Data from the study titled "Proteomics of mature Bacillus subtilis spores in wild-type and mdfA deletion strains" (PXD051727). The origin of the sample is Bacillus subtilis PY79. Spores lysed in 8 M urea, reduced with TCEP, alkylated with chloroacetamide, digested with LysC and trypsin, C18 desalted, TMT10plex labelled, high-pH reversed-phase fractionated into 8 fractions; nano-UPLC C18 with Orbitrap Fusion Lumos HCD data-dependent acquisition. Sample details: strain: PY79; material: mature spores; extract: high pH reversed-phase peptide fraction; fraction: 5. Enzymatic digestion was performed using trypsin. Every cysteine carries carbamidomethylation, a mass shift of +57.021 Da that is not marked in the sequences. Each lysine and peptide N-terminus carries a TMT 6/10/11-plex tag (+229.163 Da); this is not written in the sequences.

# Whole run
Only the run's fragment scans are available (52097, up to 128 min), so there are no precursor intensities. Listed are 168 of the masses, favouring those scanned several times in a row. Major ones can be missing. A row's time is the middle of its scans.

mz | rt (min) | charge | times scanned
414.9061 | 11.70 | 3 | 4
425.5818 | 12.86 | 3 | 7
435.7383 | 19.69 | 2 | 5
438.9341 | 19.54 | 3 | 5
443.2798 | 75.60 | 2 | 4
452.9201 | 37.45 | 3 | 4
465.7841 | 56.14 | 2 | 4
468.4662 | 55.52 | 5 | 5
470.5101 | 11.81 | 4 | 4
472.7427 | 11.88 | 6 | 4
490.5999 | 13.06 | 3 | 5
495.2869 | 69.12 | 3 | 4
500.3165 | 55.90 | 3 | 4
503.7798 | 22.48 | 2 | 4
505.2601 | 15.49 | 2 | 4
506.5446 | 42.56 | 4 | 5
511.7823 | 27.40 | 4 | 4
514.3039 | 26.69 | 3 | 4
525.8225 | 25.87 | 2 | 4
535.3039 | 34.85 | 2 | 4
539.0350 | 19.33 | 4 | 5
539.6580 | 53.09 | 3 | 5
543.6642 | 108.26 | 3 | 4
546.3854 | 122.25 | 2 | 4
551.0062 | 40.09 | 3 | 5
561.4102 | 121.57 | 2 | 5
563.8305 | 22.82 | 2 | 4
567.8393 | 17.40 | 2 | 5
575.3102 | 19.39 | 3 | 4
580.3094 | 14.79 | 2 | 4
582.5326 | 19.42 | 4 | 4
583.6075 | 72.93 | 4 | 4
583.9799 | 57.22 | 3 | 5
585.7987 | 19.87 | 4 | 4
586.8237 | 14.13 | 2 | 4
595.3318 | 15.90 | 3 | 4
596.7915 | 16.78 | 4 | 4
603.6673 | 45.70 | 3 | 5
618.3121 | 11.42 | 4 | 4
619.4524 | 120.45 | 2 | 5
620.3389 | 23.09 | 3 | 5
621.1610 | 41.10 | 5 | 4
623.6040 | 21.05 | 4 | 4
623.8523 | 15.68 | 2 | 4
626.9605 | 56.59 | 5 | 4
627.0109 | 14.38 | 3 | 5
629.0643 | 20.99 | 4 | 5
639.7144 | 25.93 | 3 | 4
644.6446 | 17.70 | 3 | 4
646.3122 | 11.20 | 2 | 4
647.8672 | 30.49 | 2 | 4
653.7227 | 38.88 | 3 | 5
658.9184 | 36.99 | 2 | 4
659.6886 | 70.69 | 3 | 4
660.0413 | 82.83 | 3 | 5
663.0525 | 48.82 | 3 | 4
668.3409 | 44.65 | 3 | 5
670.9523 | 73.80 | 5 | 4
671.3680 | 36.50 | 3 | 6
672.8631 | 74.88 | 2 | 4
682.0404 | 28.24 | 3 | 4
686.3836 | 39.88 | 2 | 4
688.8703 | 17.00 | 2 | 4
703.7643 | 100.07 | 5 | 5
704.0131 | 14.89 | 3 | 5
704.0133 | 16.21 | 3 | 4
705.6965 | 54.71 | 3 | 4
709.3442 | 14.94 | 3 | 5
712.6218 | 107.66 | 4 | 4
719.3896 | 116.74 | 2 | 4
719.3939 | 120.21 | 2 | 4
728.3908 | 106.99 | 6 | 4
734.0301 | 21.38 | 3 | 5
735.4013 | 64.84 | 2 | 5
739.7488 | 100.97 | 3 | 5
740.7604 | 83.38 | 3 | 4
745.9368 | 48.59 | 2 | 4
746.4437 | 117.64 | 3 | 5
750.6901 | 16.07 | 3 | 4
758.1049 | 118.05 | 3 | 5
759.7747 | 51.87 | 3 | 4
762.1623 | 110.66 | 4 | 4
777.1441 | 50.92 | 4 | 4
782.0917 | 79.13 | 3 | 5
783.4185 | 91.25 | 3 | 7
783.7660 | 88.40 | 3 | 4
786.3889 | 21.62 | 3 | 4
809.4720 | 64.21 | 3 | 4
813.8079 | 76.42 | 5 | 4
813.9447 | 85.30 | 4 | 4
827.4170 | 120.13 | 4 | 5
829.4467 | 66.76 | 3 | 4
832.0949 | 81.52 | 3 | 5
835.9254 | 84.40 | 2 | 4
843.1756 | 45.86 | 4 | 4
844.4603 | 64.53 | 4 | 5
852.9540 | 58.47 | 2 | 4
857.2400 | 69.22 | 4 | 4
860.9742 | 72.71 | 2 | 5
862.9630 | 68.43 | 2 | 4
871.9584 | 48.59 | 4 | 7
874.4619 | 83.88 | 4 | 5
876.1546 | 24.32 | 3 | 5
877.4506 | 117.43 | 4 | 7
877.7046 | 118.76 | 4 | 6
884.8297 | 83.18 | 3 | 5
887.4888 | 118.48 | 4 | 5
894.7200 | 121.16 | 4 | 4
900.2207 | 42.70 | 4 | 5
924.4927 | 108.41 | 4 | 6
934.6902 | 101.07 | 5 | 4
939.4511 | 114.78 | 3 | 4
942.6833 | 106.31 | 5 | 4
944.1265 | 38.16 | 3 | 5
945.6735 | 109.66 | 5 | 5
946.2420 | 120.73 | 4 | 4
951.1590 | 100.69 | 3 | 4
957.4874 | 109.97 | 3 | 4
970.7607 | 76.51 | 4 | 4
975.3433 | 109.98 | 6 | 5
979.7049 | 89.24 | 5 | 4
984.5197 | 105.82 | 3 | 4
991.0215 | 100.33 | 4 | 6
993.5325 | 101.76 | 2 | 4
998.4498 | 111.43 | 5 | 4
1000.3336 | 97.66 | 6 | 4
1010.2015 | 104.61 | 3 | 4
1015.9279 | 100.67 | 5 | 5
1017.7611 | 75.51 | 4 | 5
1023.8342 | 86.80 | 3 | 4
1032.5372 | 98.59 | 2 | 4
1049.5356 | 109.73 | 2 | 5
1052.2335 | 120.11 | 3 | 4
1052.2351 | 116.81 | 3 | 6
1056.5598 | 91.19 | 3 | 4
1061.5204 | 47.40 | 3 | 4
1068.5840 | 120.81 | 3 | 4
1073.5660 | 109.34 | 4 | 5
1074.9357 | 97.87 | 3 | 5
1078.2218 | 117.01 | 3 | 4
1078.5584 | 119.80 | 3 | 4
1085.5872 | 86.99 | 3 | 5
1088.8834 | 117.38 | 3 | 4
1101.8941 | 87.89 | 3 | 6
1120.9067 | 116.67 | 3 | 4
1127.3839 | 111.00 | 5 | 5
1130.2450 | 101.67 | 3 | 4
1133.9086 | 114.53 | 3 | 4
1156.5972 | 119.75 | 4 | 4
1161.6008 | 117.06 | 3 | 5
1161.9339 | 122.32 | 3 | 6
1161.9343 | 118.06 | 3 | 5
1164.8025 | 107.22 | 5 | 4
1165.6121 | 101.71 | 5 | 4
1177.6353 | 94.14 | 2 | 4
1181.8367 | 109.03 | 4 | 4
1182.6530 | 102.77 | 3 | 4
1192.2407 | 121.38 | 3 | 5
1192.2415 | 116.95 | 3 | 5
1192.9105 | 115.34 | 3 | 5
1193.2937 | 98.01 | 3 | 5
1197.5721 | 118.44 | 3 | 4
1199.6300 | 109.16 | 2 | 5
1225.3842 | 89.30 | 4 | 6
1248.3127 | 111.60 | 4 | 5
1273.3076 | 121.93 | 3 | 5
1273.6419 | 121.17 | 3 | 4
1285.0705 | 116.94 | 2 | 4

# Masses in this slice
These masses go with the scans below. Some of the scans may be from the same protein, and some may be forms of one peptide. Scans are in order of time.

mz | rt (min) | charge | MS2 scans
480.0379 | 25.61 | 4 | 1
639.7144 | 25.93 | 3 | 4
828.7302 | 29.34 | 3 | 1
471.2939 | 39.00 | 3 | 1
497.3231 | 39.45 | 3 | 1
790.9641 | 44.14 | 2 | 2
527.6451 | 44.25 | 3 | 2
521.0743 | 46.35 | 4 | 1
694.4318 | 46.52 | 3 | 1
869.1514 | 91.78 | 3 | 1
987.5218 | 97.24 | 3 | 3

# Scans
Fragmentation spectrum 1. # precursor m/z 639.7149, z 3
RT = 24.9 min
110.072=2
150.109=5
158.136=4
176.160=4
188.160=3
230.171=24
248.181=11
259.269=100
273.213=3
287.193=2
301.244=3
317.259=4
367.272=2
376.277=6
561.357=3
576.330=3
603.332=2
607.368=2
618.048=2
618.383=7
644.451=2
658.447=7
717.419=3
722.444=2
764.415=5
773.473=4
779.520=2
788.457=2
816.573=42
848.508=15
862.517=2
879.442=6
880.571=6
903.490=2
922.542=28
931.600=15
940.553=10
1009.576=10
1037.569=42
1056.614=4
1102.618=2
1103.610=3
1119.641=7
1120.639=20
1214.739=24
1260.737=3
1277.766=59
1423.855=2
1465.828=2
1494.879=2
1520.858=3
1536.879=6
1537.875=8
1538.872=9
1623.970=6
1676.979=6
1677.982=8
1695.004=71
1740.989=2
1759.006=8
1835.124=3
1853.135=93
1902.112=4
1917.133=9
Proposed peptide: GKYDDM[Oxidation]KK
Confidence: 90%
Protein: Foldase protein PrsA (prsA, P24327)
Ion assignments:
110.072=2 n/a
150.109=5 n/a
158.136=4 n/a
176.160=4 n/a
188.160=3 n/a
230.171=24 intact tag
248.181=11 n/a
259.269=100 n/a
273.213=3 n/a
287.193=2 b1
301.244=3 n/a
317.259=4 n/a
367.272=2 y2^2+
376.277=6 y1
561.357=3 n/a
576.330=3 n/a
603.332=2 n/a
607.368=2 n/a
618.048=2 n/a
618.383=7 precursor-64^3+
644.451=2 b2
658.447=7 n/a
717.419=3 n/a
722.444=2 n/a
764.415=5 n/a
773.473=4 n/a
779.520=2 a3
788.457=2 n/a
816.573=42 y3-64
848.508=15 n/a
862.517=2 n/a
879.442=6 n/a
880.571=6 y3
903.490=2 n/a
922.542=28 b4
931.600=15 y4-64
940.553=10 n/a
1009.576=10 a5
1037.569=42 b5
1056.614=4 n/a
1102.618=2 n/a
1103.610=3 n/a
1119.641=7 n/a
1120.639=20 n/a
1214.739=24 n/a
1260.737=3 n/a
1277.766=59 n/a
1423.855=2 n/a
1465.828=2 n/a
1494.879=2 n/a
1520.858=3 n/a
1536.879=6 n/a
1537.875=8 n/a
1538.872=9 n/a
1623.970=6 n/a
1676.979=6 n/a
1677.982=8 n/a
1695.004=71 n/a
1740.989=2 n/a
1759.006=8 n/a
1835.124=3 n/a
1853.135=93 n/a
1902.112=4 n/a
1917.133=9 precursor

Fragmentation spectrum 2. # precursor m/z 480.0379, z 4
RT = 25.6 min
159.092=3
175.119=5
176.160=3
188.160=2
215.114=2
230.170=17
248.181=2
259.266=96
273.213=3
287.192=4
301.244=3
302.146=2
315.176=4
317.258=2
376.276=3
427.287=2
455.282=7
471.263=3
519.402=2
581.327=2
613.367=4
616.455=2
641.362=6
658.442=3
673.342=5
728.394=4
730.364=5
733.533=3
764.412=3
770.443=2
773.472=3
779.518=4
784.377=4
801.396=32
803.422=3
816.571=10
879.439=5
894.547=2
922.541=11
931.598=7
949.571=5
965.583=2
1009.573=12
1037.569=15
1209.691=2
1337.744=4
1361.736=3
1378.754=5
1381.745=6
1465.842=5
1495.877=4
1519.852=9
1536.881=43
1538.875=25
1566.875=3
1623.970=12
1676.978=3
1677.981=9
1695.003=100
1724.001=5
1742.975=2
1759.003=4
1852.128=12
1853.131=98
Same neutral mass as scan 1, at another charge. Recurring here: that scan's b1, b4, b5 and y1.
Proposed peptide: GKYDDM[Oxidation]KK
Confidence: 90%
Protein: Foldase protein PrsA (prsA, P24327)
Ion assignments:
159.092=3 n/a
175.119=5 n/a
176.160=3 n/a
188.160=2 n/a
215.114=2 n/a
230.170=17 intact tag
248.181=2 n/a
259.266=96 n/a
273.213=3 n/a
287.192=4 b1
301.244=3 n/a
302.146=2 n/a
315.176=4 n/a
317.258=2 n/a
376.276=3 y1
427.287=2 n/a
455.282=7 n/a
471.263=3 n/a
519.402=2 n/a
581.327=2 n/a
613.367=4 n/a
616.455=2 a2
641.362=6 n/a
658.442=3 n/a
673.342=5 n/a
728.394=4 n/a
730.364=5 n/a
733.533=3 y2
764.412=3 n/a
770.443=2 n/a
773.472=3 n/a
779.518=4 a3
784.377=4 n/a
801.396=32 n/a
803.422=3 n/a
816.571=10 y3-64
879.439=5 n/a
894.547=2 a4
922.541=11 b4
931.598=7 y4-64
949.571=5 n/a
965.583=2 n/a
1009.573=12 a5
1037.569=15 b5
1209.691=2 y6-64
1337.744=4 n/a
1361.736=3 n/a
1378.754=5 n/a
1381.745=6 n/a
1465.842=5 n/a
1495.877=4 n/a
1519.852=9 n/a
1536.881=43 n/a
1538.875=25 n/a
1566.875=3 n/a
1623.970=12 n/a
1676.978=3 n/a
1677.981=9 n/a
1695.003=100 n/a
1724.001=5 n/a
1742.975=2 n/a
1759.003=4 n/a
1852.128=12 n/a
1853.131=98 n/a
Likely co-fragmented peptide: GPAWSGR (2+, m/z 480.27): 175.119 = y1; 455.282 = b3; 641.362 = b4; 673.342 = y6; 728.394 = b5

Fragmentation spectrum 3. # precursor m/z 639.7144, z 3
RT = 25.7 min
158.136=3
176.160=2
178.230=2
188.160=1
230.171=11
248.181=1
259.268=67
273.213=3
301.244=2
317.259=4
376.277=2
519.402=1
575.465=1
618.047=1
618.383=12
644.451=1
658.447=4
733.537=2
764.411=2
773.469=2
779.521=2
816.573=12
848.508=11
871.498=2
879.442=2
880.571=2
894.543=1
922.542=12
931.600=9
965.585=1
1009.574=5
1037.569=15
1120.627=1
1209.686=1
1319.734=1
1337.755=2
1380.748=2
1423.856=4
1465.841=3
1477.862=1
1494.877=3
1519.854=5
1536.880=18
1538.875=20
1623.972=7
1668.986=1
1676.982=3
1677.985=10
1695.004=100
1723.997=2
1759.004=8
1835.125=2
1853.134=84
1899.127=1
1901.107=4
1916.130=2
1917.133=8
Same neutral mass as scan 2, in a different charge state and at about the same time. Recurring here: that scan's b4, b5, y1 and y2.
Proposed peptide: GKYDDM[Oxidation]KK
Confidence: 90%
Protein: Foldase protein PrsA (prsA, P24327)
Ion assignments:
158.136=3 n/a
176.160=2 n/a
178.230=2 n/a
188.160=1 n/a
230.171=11 intact tag
248.181=1 n/a
259.268=67 n/a
273.213=3 n/a
301.244=2 n/a
317.259=4 n/a
376.277=2 y1
519.402=1 n/a
575.465=1 n/a
618.047=1 n/a
618.383=12 precursor-64^3+
644.451=1 b2
658.447=4 n/a
733.537=2 y2
764.411=2 n/a
773.469=2 n/a
779.521=2 a3
816.573=12 y3-64
848.508=11 n/a
871.498=2 n/a
879.442=2 n/a
880.571=2 y3
894.543=1 a4
922.542=12 b4
931.600=9 y4-64
965.585=1 n/a
1009.574=5 a5
1037.569=15 b5
1120.627=1 n/a
1209.686=1 y6-64
1319.734=1 n/a
1337.755=2 n/a
1380.748=2 n/a
1423.856=4 n/a
1465.841=3 n/a
1477.862=1 b7-64
1494.877=3 n/a
1519.854=5 n/a
1536.880=18 n/a
1538.875=20 n/a
1623.972=7 n/a
1668.986=1 n/a
1676.982=3 n/a
1677.985=10 n/a
1695.004=100 n/a
1723.997=2 n/a
1759.004=8 n/a
1835.125=2 n/a
1853.134=84 n/a
1899.127=1 n/a
1901.107=4 n/a
1916.130=2 n/a
1917.133=8 precursor

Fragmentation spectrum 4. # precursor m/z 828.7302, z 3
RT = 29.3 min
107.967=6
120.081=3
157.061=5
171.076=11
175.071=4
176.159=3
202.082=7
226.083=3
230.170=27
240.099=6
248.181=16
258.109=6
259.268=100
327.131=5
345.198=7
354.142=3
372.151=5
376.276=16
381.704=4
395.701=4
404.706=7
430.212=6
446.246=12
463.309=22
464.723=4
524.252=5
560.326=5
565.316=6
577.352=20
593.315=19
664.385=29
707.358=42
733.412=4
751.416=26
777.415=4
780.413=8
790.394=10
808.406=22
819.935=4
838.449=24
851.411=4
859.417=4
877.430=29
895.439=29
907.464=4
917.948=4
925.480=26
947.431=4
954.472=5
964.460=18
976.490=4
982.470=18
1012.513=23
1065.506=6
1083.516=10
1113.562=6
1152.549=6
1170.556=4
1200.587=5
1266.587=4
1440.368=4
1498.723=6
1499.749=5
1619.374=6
Proposed peptide: DTFNTSSTSNSTSSSSSNSK
Confidence: 99%
Protein: Foldase protein PrsA (prsA, P24327)
Ion assignments:
107.967=6 n/a
120.081=3 imm F
157.061=5 SS-18 internal
171.076=11 n/a
175.071=4 SS internal
176.159=3 n/a
202.082=7 SN internal
226.083=3 n/a
230.170=27 intact tag
240.099=6 n/a
248.181=16 n/a
258.109=6 n/a
259.268=100 n/a
327.131=5 n/a
345.198=7 b1
354.142=3 n/a
372.151=5 n/a
376.276=16 y1
381.704=4 n/a
395.701=4 n/a
404.706=7 n/a
430.212=6 n/a
446.246=12 b2
463.309=22 y2
464.723=4 n/a
524.252=5 n/a
560.326=5 y3-17
565.316=6 a3
577.352=20 y3
593.315=19 b3
664.385=29 y4
707.358=42 b4
733.412=4 y5-18
751.416=26 y5
777.415=4 n/a
780.413=8 a5
790.394=10 b5-18
808.406=22 b5
819.935=4 n/a
838.449=24 y6
851.411=4 n/a
859.417=4 n/a
877.430=29 b6-18
895.439=29 b6
907.464=4 y7-18
917.948=4 n/a
925.480=26 y7
947.431=4 n/a
954.472=5 a7
964.460=18 b7-18
976.490=4 n/a
982.470=18 b7
1012.513=23 y8
1065.506=6 b8-18
1083.516=10 b8
1113.562=6 y9
1152.549=6 b9-18
1170.556=4 b9
1200.587=5 y10
1266.587=4 b10-18
1440.368=4 n/a
1498.723=6 n/a
1499.749=5 n/a
1619.374=6 n/a

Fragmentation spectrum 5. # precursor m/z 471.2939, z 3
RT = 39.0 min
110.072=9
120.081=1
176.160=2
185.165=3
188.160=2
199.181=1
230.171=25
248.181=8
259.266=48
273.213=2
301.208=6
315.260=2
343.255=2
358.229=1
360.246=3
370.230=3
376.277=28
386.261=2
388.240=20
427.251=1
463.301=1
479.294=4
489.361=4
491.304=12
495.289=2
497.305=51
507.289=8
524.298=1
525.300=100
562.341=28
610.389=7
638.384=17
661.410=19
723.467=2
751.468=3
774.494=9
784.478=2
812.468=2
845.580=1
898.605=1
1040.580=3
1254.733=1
Proposed peptide: ASHILVADK
Confidence: 99%
Protein: Foldase protein PrsA (prsA, P24327)
Ion assignments:
110.072=9 imm H
120.081=1 n/a
176.160=2 n/a
185.165=3 n/a
188.160=2 n/a
199.181=1 n/a
230.171=25 intact tag
248.181=8 n/a
259.266=48 n/a
273.213=2 a1
301.208=6 b1
315.260=2 n/a
343.255=2 n/a
358.229=1 n/a
360.246=3 a2
370.230=3 b2-18
376.277=28 y1
386.261=2 n/a
388.240=20 b2
427.251=1 n/a
463.301=1 HILV internal
479.294=4 n/a
489.361=4 n/a
491.304=12 y2
495.289=2 n/a
497.305=51 a3
507.289=8 b3-18
524.298=1 n/a
525.300=100 b3
562.341=28 y3
610.389=7 a4
638.384=17 b4
661.410=19 y4
723.467=2 n/a
751.468=3 b5
774.494=9 y5
784.478=2 n/a
812.468=2 n/a
845.580=1 n/a
898.605=1 n/a
1040.580=3 n/a
1254.733=1 n/a

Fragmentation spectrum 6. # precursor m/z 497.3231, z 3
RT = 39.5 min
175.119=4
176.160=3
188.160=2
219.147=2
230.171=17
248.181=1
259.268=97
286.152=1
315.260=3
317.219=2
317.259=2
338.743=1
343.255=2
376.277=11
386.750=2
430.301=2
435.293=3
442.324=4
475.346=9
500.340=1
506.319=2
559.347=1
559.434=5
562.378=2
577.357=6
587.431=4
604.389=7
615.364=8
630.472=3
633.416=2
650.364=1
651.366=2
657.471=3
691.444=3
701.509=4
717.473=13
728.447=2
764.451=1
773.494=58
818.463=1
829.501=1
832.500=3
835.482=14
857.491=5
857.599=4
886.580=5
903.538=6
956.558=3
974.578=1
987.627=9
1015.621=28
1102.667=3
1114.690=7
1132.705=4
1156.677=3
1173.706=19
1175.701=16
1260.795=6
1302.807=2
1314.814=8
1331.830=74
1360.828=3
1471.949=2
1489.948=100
Proposed peptide: KADIEVK
Confidence: 99%
Protein: Foldase protein PrsA (prsA, P24327)
Ion assignments:
175.119=4 n/a
176.160=3 n/a
188.160=2 n/a
219.147=2 n/a
230.171=17 intact tag
248.181=1 n/a
259.268=97 n/a
286.152=1 n/a
315.260=3 n/a
317.219=2 n/a
317.259=2 n/a
338.743=1 n/a
343.255=2 n/a
376.277=11 y1
386.750=2 n/a
430.301=2 n/a
435.293=3 n/a
442.324=4 n/a
475.346=9 y2
500.340=1 n/a
506.319=2 n/a
559.347=1 n/a
559.434=5 a1
562.378=2 n/a
577.357=6 n/a
587.431=4 b1
604.389=7 y3
615.364=8 n/a
630.472=3 a2
633.416=2 n/a
650.364=1 n/a
651.366=2 n/a
657.471=3 n/a
691.444=3 n/a
701.509=4 n/a
717.473=13 y4
728.447=2 n/a
764.451=1 n/a
773.494=58 b3
818.463=1 n/a
829.501=1 n/a
832.500=3 y5
835.482=14 n/a
857.491=5 n/a
857.599=4 n/a
886.580=5 b4
903.538=6 y6
956.558=3 n/a
974.578=1 n/a
987.627=9 a5
1015.621=28 b5
1102.667=3 n/a
1114.690=7 b6
1132.705=4 n/a
1156.677=3 n/a
1173.706=19 n/a
1175.701=16 n/a
1260.795=6 n/a
1302.807=2 n/a
1314.814=8 n/a
1331.830=74 n/a
1360.828=3 n/a
1471.949=2 n/a
1489.948=100 n/a

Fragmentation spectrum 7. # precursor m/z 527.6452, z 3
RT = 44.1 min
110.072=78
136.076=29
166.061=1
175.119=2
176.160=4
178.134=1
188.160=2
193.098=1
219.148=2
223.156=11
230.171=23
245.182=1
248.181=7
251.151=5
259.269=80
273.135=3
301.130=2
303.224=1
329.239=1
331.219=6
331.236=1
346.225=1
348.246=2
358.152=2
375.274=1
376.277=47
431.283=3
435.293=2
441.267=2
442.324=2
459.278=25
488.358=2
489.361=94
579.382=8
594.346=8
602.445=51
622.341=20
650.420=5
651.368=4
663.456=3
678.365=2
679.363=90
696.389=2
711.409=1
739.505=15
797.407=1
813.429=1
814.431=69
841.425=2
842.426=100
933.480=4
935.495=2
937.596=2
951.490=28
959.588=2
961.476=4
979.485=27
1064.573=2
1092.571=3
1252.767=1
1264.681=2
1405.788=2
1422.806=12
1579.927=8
Proposed peptide: TQYGYHIIK
Confidence: 99%
Protein: Foldase protein PrsA (prsA, P24327)
Ion assignments:
110.072=78 imm H
136.076=29 imm Y
166.061=1 n/a
175.119=2 n/a
176.160=4 n/a
178.134=1 n/a
188.160=2 n/a
193.098=1 n/a
219.148=2 n/a
223.156=11 HI-28 internal
230.171=23 intact tag
245.182=1 y2^2+
248.181=7 n/a
251.151=5 HI internal
259.269=80 n/a
273.135=3 YH-28 internal
301.130=2 YH internal
303.224=1 a1
329.239=1 n/a
331.219=6 b1
331.236=1 n/a
346.225=1 n/a
348.246=2 n/a
358.152=2 GYH internal
375.274=1 n/a
376.277=47 y1
431.283=3 a2
435.293=2 n/a
441.267=2 b2-18
442.324=2 n/a
459.278=25 b2
488.358=2 n/a
489.361=94 y2
579.382=8 n/a
594.346=8 a3
602.445=51 y3
622.341=20 b3
650.420=5 n/a
651.368=4 a4
663.456=3 n/a
678.365=2 n/a
679.363=90 b4
696.389=2 n/a
711.409=1 n/a
739.505=15 y4
797.407=1 n/a
813.429=1 n/a
814.431=69 a5
841.425=2 n/a
842.426=100 b5
933.480=4 n/a
935.495=2 n/a
937.596=2 n/a
951.490=28 a6
959.588=2 y6
961.476=4 b6-18
979.485=27 b6
1064.573=2 a7
1092.571=3 b7
1252.767=1 n/a
1264.681=2 n/a
1405.788=2 n/a
1422.806=12 n/a
1579.927=8 n/a

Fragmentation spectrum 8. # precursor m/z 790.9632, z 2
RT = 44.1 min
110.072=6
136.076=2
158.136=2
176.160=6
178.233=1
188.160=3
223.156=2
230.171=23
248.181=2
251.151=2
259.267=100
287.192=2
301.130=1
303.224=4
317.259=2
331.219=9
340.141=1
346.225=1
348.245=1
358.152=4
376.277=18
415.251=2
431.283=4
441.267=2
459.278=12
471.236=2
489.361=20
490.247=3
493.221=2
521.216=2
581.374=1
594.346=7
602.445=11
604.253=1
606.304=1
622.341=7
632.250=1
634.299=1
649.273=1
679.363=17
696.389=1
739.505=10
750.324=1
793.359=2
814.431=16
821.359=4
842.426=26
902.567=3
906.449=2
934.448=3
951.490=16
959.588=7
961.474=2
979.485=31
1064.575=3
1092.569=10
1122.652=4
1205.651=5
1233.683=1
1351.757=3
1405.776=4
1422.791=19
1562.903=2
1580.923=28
Same neutral mass as scan 7, at another charge and at about the same time. Shared peaks include that scan's b5, b6, b7, y1, y2, y3, y4 and y6.
Proposed peptide: TQYGYHIIK
Confidence: 99%
Protein: Foldase protein PrsA (prsA, P24327)
Ion assignments:
110.072=6 imm H
136.076=2 imm Y
158.136=2 n/a
176.160=6 n/a
178.233=1 n/a
188.160=3 n/a
223.156=2 HI-28 internal
230.171=23 intact tag
248.181=2 n/a
251.151=2 HI internal
259.267=100 n/a
287.192=2 n/a
301.130=1 YH internal
303.224=4 a1
317.259=2 n/a
331.219=9 b1
340.141=1 n/a
346.225=1 n/a
348.245=1 n/a
358.152=4 GYH internal
376.277=18 y1
415.251=2 n/a
431.283=4 a2
441.267=2 b2-18
459.278=12 b2
471.236=2 GYHI internal
489.361=20 y2
490.247=3 b6^2+
493.221=2 n/a
521.216=2 YGYH internal
581.374=1 n/a
594.346=7 a3
602.445=11 y3
604.253=1 n/a
606.304=1 n/a
622.341=7 b3
632.250=1 n/a
634.299=1 n/a
649.273=1 n/a
679.363=17 b4
696.389=1 n/a
739.505=10 y4
750.324=1 n/a
793.359=2 n/a
814.431=16 a5
821.359=4 n/a
842.426=26 b5
902.567=3 y5
906.449=2 n/a
934.448=3 n/a
951.490=16 a6
959.588=7 y6
961.474=2 b6-18
979.485=31 b6
1064.575=3 a7
1092.569=10 b7
1122.652=4 y7
1205.651=5 b8
1233.683=1 y8-17
1351.757=3 n/a
1405.776=4 n/a
1422.791=19 n/a
1562.903=2 n/a
1580.923=28 precursor

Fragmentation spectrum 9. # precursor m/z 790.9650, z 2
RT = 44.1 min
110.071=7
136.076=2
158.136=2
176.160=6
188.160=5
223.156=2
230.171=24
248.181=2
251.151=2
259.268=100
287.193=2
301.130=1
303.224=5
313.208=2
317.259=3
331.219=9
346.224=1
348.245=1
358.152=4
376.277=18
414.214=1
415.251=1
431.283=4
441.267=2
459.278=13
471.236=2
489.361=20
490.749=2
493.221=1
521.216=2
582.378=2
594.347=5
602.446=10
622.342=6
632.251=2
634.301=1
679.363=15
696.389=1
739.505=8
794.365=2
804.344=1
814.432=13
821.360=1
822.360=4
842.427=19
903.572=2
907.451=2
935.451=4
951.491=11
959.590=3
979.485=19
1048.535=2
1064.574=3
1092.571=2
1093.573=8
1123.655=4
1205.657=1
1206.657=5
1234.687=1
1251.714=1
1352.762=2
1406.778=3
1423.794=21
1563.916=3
The same neutral mass as scan 7, at another charge and at about the same time. Recurring here: that scan's b5, b6, b7, y1, y2, y3, y4 and y6.
Proposed peptide: TQYGYHIIK
Confidence: 99%
Protein: Foldase protein PrsA (prsA, P24327)
Ion assignments:
110.071=7 imm H
136.076=2 imm Y
158.136=2 n/a
176.160=6 n/a
188.160=5 n/a
223.156=2 n/a
230.171=24 intact tag
248.181=2 n/a
251.151=2 n/a
259.268=100 n/a
287.193=2 n/a
301.130=1 n/a
303.224=5 a1
313.208=2 n/a
317.259=3 n/a
331.219=9 b1
346.224=1 n/a
348.245=1 n/a
358.152=4 GYH internal
376.277=18 y1
414.214=1 YHI internal
415.251=1 n/a
431.283=4 a2
441.267=2 b2-18
459.278=13 b2
471.236=2 GYHI internal
489.361=20 y2
490.749=2 n/a
493.221=1 n/a
521.216=2 YGYH internal
582.378=2 n/a
594.347=5 a3
602.446=10 y3
622.342=6 b3
632.251=2 n/a
634.301=1 n/a
679.363=15 b4
696.389=1 n/a
739.505=8 y4
794.365=2 n/a
804.344=1 n/a
814.432=13 a5
821.360=1 n/a
822.360=4 n/a
842.427=19 b5
903.572=2 n/a
907.451=2 n/a
935.451=4 n/a
951.491=11 a6
959.590=3 y6
979.485=19 b6
1048.535=2 n/a
1064.574=3 a7
1092.571=2 b7
1093.573=8 n/a
1123.655=4 n/a
1205.657=1 b8
1206.657=5 n/a
1234.687=1 n/a
1251.714=1 n/a
1352.762=2 n/a
1406.778=3 n/a
1423.794=21 n/a
1563.916=3 n/a

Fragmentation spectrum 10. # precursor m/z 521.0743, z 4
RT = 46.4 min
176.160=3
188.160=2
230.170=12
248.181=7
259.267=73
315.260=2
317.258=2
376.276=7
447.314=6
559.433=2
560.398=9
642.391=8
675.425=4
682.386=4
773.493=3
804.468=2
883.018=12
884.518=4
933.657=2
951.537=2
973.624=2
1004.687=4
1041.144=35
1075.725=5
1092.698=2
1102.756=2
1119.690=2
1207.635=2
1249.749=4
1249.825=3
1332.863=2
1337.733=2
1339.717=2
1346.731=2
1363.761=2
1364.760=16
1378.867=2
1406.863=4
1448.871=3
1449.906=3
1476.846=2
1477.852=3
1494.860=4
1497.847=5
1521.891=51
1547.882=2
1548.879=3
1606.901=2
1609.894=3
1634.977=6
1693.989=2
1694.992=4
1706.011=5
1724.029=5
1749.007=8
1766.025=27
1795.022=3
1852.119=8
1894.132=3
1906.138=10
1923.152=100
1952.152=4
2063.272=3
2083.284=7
Proposed peptide: KGEKFEDLAK
Confidence: 99%
Protein: Foldase protein PrsA (prsA, P24327)
Ion assignments:
176.160=3 n/a
188.160=2 n/a
230.170=12 intact tag
248.181=7 n/a
259.267=73 n/a
315.260=2 n/a
317.258=2 n/a
376.276=7 y1
447.314=6 y2
559.433=2 a1
560.398=9 y3
642.391=8 n/a
675.425=4 y4
682.386=4 n/a
773.493=3 b3
804.468=2 y5
883.018=12 n/a
884.518=4 n/a
933.657=2 n/a
951.537=2 y6
973.624=2 n/a
1004.687=4 n/a
1041.144=35 precursor^2+
1075.725=5 n/a
1092.698=2 n/a
1102.756=2 n/a
1119.690=2 n/a
1207.635=2 n/a
1249.749=4 n/a
1249.825=3 n/a
1332.863=2 n/a
1337.733=2 n/a
1339.717=2 n/a
1346.731=2 n/a
1363.761=2 n/a
1364.760=16 n/a
1378.867=2 a6
1406.863=4 b6
1448.871=3 n/a
1449.906=3 n/a
1476.846=2 y9-18
1477.852=3 y9-18 isotope
1494.860=4 y9
1497.847=5 n/a
1521.891=51 b7
1547.882=2 n/a
1548.879=3 n/a
1606.901=2 n/a
1609.894=3 n/a
1634.977=6 b8
1693.989=2 n/a
1694.992=4 n/a
1706.011=5 b9
1724.029=5 n/a
1749.007=8 n/a
1766.025=27 n/a
1795.022=3 n/a
1852.119=8 n/a
1894.132=3 n/a
1906.138=10 n/a
1923.152=100 n/a
1952.152=4 n/a
2063.272=3 n/a
2083.284=7 n/a

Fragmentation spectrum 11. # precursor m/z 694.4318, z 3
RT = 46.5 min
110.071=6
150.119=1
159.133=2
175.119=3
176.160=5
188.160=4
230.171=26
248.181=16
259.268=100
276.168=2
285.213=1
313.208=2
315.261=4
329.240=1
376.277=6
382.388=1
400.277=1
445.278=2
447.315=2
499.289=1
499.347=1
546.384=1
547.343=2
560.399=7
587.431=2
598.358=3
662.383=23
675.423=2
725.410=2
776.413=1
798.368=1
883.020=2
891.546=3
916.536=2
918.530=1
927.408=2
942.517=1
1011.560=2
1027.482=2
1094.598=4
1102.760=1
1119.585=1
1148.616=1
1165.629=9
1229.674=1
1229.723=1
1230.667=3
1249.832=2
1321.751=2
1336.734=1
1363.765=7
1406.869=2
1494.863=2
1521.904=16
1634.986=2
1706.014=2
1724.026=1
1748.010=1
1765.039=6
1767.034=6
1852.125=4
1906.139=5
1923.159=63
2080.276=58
Same neutral mass as scan 10, at another charge and at about the same time. Shared peaks include that scan's b7, b8, b9, y1, y2, y3, y4 and y9.
Proposed peptide: KGEKFEDLAK
Confidence: 90%
Protein: Foldase protein PrsA (prsA, P24327)
Ion assignments:
110.071=6 n/a
150.119=1 n/a
159.133=2 n/a
175.119=3 n/a
176.160=5 n/a
188.160=4 n/a
230.171=26 intact tag
248.181=16 n/a
259.268=100 n/a
276.168=2 n/a
285.213=1 n/a
313.208=2 n/a
315.261=4 n/a
329.240=1 n/a
376.277=6 y1
382.388=1 n/a
400.277=1 n/a
445.278=2 n/a
447.315=2 y2
499.289=1 n/a
499.347=1 n/a
546.384=1 n/a
547.343=2 n/a
560.399=7 y3
587.431=2 b1
598.358=3 n/a
662.383=23 n/a
675.423=2 y4
725.410=2 n/a
776.413=1 n/a
798.368=1 n/a
883.020=2 n/a
891.546=3 n/a
916.536=2 n/a
918.530=1 n/a
927.408=2 n/a
942.517=1 n/a
1011.560=2 n/a
1027.482=2 n/a
1094.598=4 n/a
1102.760=1 n/a
1119.585=1 n/a
1148.616=1 n/a
1165.629=9 n/a
1229.674=1 n/a
1229.723=1 n/a
1230.667=3 n/a
1249.832=2 n/a
1321.751=2 n/a
1336.734=1 n/a
1363.765=7 n/a
1406.869=2 b6
1494.863=2 y9
1521.904=16 b7
1634.986=2 b8
1706.014=2 b9
1724.026=1 n/a
1748.010=1 n/a
1765.039=6 n/a
1767.034=6 n/a
1852.125=4 n/a
1906.139=5 n/a
1923.159=63 n/a
2080.276=58 n/a

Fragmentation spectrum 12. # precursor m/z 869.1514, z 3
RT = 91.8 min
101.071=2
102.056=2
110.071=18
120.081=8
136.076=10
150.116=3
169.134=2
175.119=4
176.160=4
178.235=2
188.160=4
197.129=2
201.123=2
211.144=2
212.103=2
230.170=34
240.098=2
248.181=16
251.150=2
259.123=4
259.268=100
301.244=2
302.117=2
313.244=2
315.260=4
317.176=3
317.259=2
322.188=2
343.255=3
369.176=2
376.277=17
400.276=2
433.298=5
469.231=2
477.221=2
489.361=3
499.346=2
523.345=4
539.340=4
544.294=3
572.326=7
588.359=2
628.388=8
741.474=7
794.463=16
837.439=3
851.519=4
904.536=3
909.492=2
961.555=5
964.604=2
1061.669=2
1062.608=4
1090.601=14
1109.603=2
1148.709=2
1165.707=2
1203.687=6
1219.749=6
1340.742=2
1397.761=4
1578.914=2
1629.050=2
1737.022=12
Proposed peptide: GIVELYGELHGVSLDPSAYK
Confidence: 99%
Protein: ATP-dependent RecD2 DNA helicase (recD2, O34481)
Ion assignments:
101.071=2 n/a
102.056=2 imm E
110.071=18 imm H
120.081=8 n/a
136.076=10 imm Y
150.116=3 n/a
169.134=2 n/a
175.119=4 n/a
176.160=4 n/a
178.235=2 n/a
188.160=4 n/a
197.129=2 n/a
201.123=2 n/a
211.144=2 n/a
212.103=2 n/a
230.170=34 intact tag
240.098=2 n/a
248.181=16 n/a
251.150=2 n/a
259.123=4 n/a
259.268=100 n/a
301.244=2 n/a
302.117=2 n/a
313.244=2 n/a
315.260=4 n/a
317.176=3 n/a
317.259=2 n/a
322.188=2 n/a
343.255=3 n/a
369.176=2 n/a
376.277=17 y1
400.276=2 b2
433.298=5 n/a
469.231=2 n/a
477.221=2 n/a
489.361=3 n/a
499.346=2 b3
523.345=4 n/a
539.340=4 y2
544.294=3 n/a
572.326=7 n/a
588.359=2 n/a
628.388=8 b4
741.474=7 b5
794.463=16 y5
837.439=3 n/a
851.519=4 n/a
904.536=3 b6
909.492=2 y6
961.555=5 b7
964.604=2 n/a
1061.669=2 n/a
1062.608=4 a8
1090.601=14 b8
1109.603=2 y8
1148.709=2 n/a
1165.707=2 n/a
1203.687=6 b9
1219.749=6 n/a
1340.742=2 b10
1397.761=4 b11
1578.914=2 n/a
1629.050=2 n/a
1737.022=12 n/a

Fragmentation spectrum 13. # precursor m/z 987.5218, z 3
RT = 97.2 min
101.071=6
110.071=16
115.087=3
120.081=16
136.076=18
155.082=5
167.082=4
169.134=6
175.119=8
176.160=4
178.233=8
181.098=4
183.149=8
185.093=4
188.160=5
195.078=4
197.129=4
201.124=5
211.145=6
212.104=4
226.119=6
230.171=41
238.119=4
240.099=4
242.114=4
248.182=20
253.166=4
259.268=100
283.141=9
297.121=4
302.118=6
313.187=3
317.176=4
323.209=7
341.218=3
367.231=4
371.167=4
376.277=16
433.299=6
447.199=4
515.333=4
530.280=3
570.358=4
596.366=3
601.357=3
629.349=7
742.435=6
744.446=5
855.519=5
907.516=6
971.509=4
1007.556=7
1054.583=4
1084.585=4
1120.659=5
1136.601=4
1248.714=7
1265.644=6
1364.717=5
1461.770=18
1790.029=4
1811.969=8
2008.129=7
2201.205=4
Proposed peptide: AVSVTGYFPALQEEETYTFYGK picked at isotope +2
Confidence: 75%
Runners-up: none of these, probability 25%
Protein: ATP-dependent RecD2 DNA helicase (recD2, O34481), if the peptide is right
Ion assignments:
101.071=6 imm Q
110.071=16 n/a
115.087=3 n/a
120.081=16 imm F
136.076=18 imm Y
155.082=5 n/a
167.082=4 n/a
169.134=6 n/a
175.119=8 n/a
176.160=4 n/a
178.233=8 n/a
181.098=4 n/a
183.149=8 n/a
185.093=4 n/a
188.160=5 n/a
195.078=4 n/a
197.129=4 n/a
201.124=5 n/a
211.145=6 n/a
212.104=4 n/a
226.119=6 n/a
230.171=41 intact tag
238.119=4 n/a
240.099=4 n/a
242.114=4 n/a
248.182=20 n/a
253.166=4 n/a
259.268=100 n/a
283.141=9 n/a
297.121=4 n/a
302.118=6 n/a
313.187=3 n/a
317.176=4 n/a
323.209=7 n/a
341.218=3 n/a
367.231=4 n/a
371.167=4 n/a
376.277=16 y1
433.299=6 y2
447.199=4 n/a
515.333=4 n/a
530.280=3 n/a
570.358=4 n/a
596.366=3 y3
601.357=3 n/a
629.349=7 n/a
742.435=6 n/a
744.446=5 b6
855.519=5 n/a
907.516=6 b7
971.509=4 n/a
1007.556=7 y6
1054.583=4 b8
1084.585=4 n/a
1120.659=5 n/a
1136.601=4 n/a
1248.714=7 n/a
1265.644=6 n/a
1364.717=5 n/a
1461.770=18 n/a
1790.029=4 n/a
1811.969=8 n/a
2008.129=7 n/a
2201.205=4 n/a

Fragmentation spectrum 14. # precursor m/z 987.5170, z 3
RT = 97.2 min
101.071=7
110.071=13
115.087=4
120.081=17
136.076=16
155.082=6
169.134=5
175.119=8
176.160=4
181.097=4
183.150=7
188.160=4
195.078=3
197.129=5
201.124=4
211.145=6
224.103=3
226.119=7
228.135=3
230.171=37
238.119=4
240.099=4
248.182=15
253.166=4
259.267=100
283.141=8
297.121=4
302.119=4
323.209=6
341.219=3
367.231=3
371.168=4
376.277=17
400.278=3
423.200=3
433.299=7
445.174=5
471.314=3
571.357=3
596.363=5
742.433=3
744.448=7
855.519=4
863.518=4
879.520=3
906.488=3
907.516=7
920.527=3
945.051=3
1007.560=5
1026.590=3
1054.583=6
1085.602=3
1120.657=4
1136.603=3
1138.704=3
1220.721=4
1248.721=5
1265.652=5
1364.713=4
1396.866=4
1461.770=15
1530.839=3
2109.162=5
Proposed peptide: AVSVTGYFPALQEEETYTFYGK picked at isotope +2
Confidence: 90%
Protein: ATP-dependent RecD2 DNA helicase (recD2, O34481)
Ion assignments:
101.071=7 imm Q
110.071=13 n/a
115.087=4 n/a
120.081=17 imm F
136.076=16 imm Y
155.082=6 n/a
169.134=5 n/a
175.119=8 n/a
176.160=4 n/a
181.097=4 n/a
183.150=7 n/a
188.160=4 n/a
195.078=3 n/a
197.129=5 n/a
201.124=4 n/a
211.145=6 n/a
224.103=3 n/a
226.119=7 n/a
228.135=3 n/a
230.171=37 intact tag
238.119=4 n/a
240.099=4 n/a
248.182=15 n/a
253.166=4 n/a
259.267=100 n/a
283.141=8 n/a
297.121=4 n/a
302.119=4 n/a
323.209=6 n/a
341.219=3 n/a
367.231=3 n/a
371.168=4 n/a
376.277=17 y1
400.278=3 b2
423.200=3 n/a
433.299=7 y2
445.174=5 n/a
471.314=3 n/a
571.357=3 n/a
596.363=5 y3
742.433=3 n/a
744.448=7 b6
855.519=4 n/a
863.518=4 n/a
879.520=3 a7
906.488=3 n/a
907.516=7 b7
920.527=3 n/a
945.051=3 n/a
1007.560=5 n/a
1026.590=3 a8
1054.583=6 b8
1085.602=3 n/a
1120.657=4 n/a
1136.603=3 n/a
1138.704=3 n/a
1220.721=4 n/a
1248.721=5 n/a
1265.652=5 n/a
1364.713=4 n/a
1396.866=4 n/a
1461.770=15 n/a
1530.839=3 n/a
2109.162=5 n/a

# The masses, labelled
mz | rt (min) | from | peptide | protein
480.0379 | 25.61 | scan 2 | GKYDDM[Oxidation]KK | prsA
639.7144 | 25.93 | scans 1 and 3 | GKYDDM[Oxidation]KK | prsA
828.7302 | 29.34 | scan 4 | DTFNTSSTSNSTSSSSSNSK | prsA
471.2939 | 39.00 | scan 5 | ASHILVADK | prsA
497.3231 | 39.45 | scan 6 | KADIEVK | prsA
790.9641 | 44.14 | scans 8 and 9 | TQYGYHIIK | prsA
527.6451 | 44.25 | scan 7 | TQYGYHIIK | prsA
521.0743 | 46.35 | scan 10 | KGEKFEDLAK | prsA
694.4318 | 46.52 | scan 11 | KGEKFEDLAK | prsA
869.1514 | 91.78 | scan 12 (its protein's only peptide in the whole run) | GIVELYGELHGVSLDPSAYK | recD2 (rests on one peptide)
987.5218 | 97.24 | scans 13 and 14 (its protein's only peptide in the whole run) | AVSVTGYFPALQEEETYTFYGK picked at isotope +2 | recD2 (rests on one peptide)

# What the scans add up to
- Scans 1, 2, 3, 4, 5, 6, 7, 8, 9, 10 and 11: 6 peptides of Foldase protein PrsA (prsA, P24327). These scans cover residues 139-147, 159-168, 213-221, 227-234, 261-267 and 273-292 of its 292 residues.
- Scans 12 and 14: 2 peptides of ATP-dependent RecD2 DNA helicase (recD2, O34481). These scans cover residues 50-71 and 379-398 of its 798 residues. Scan 13 may belong here too.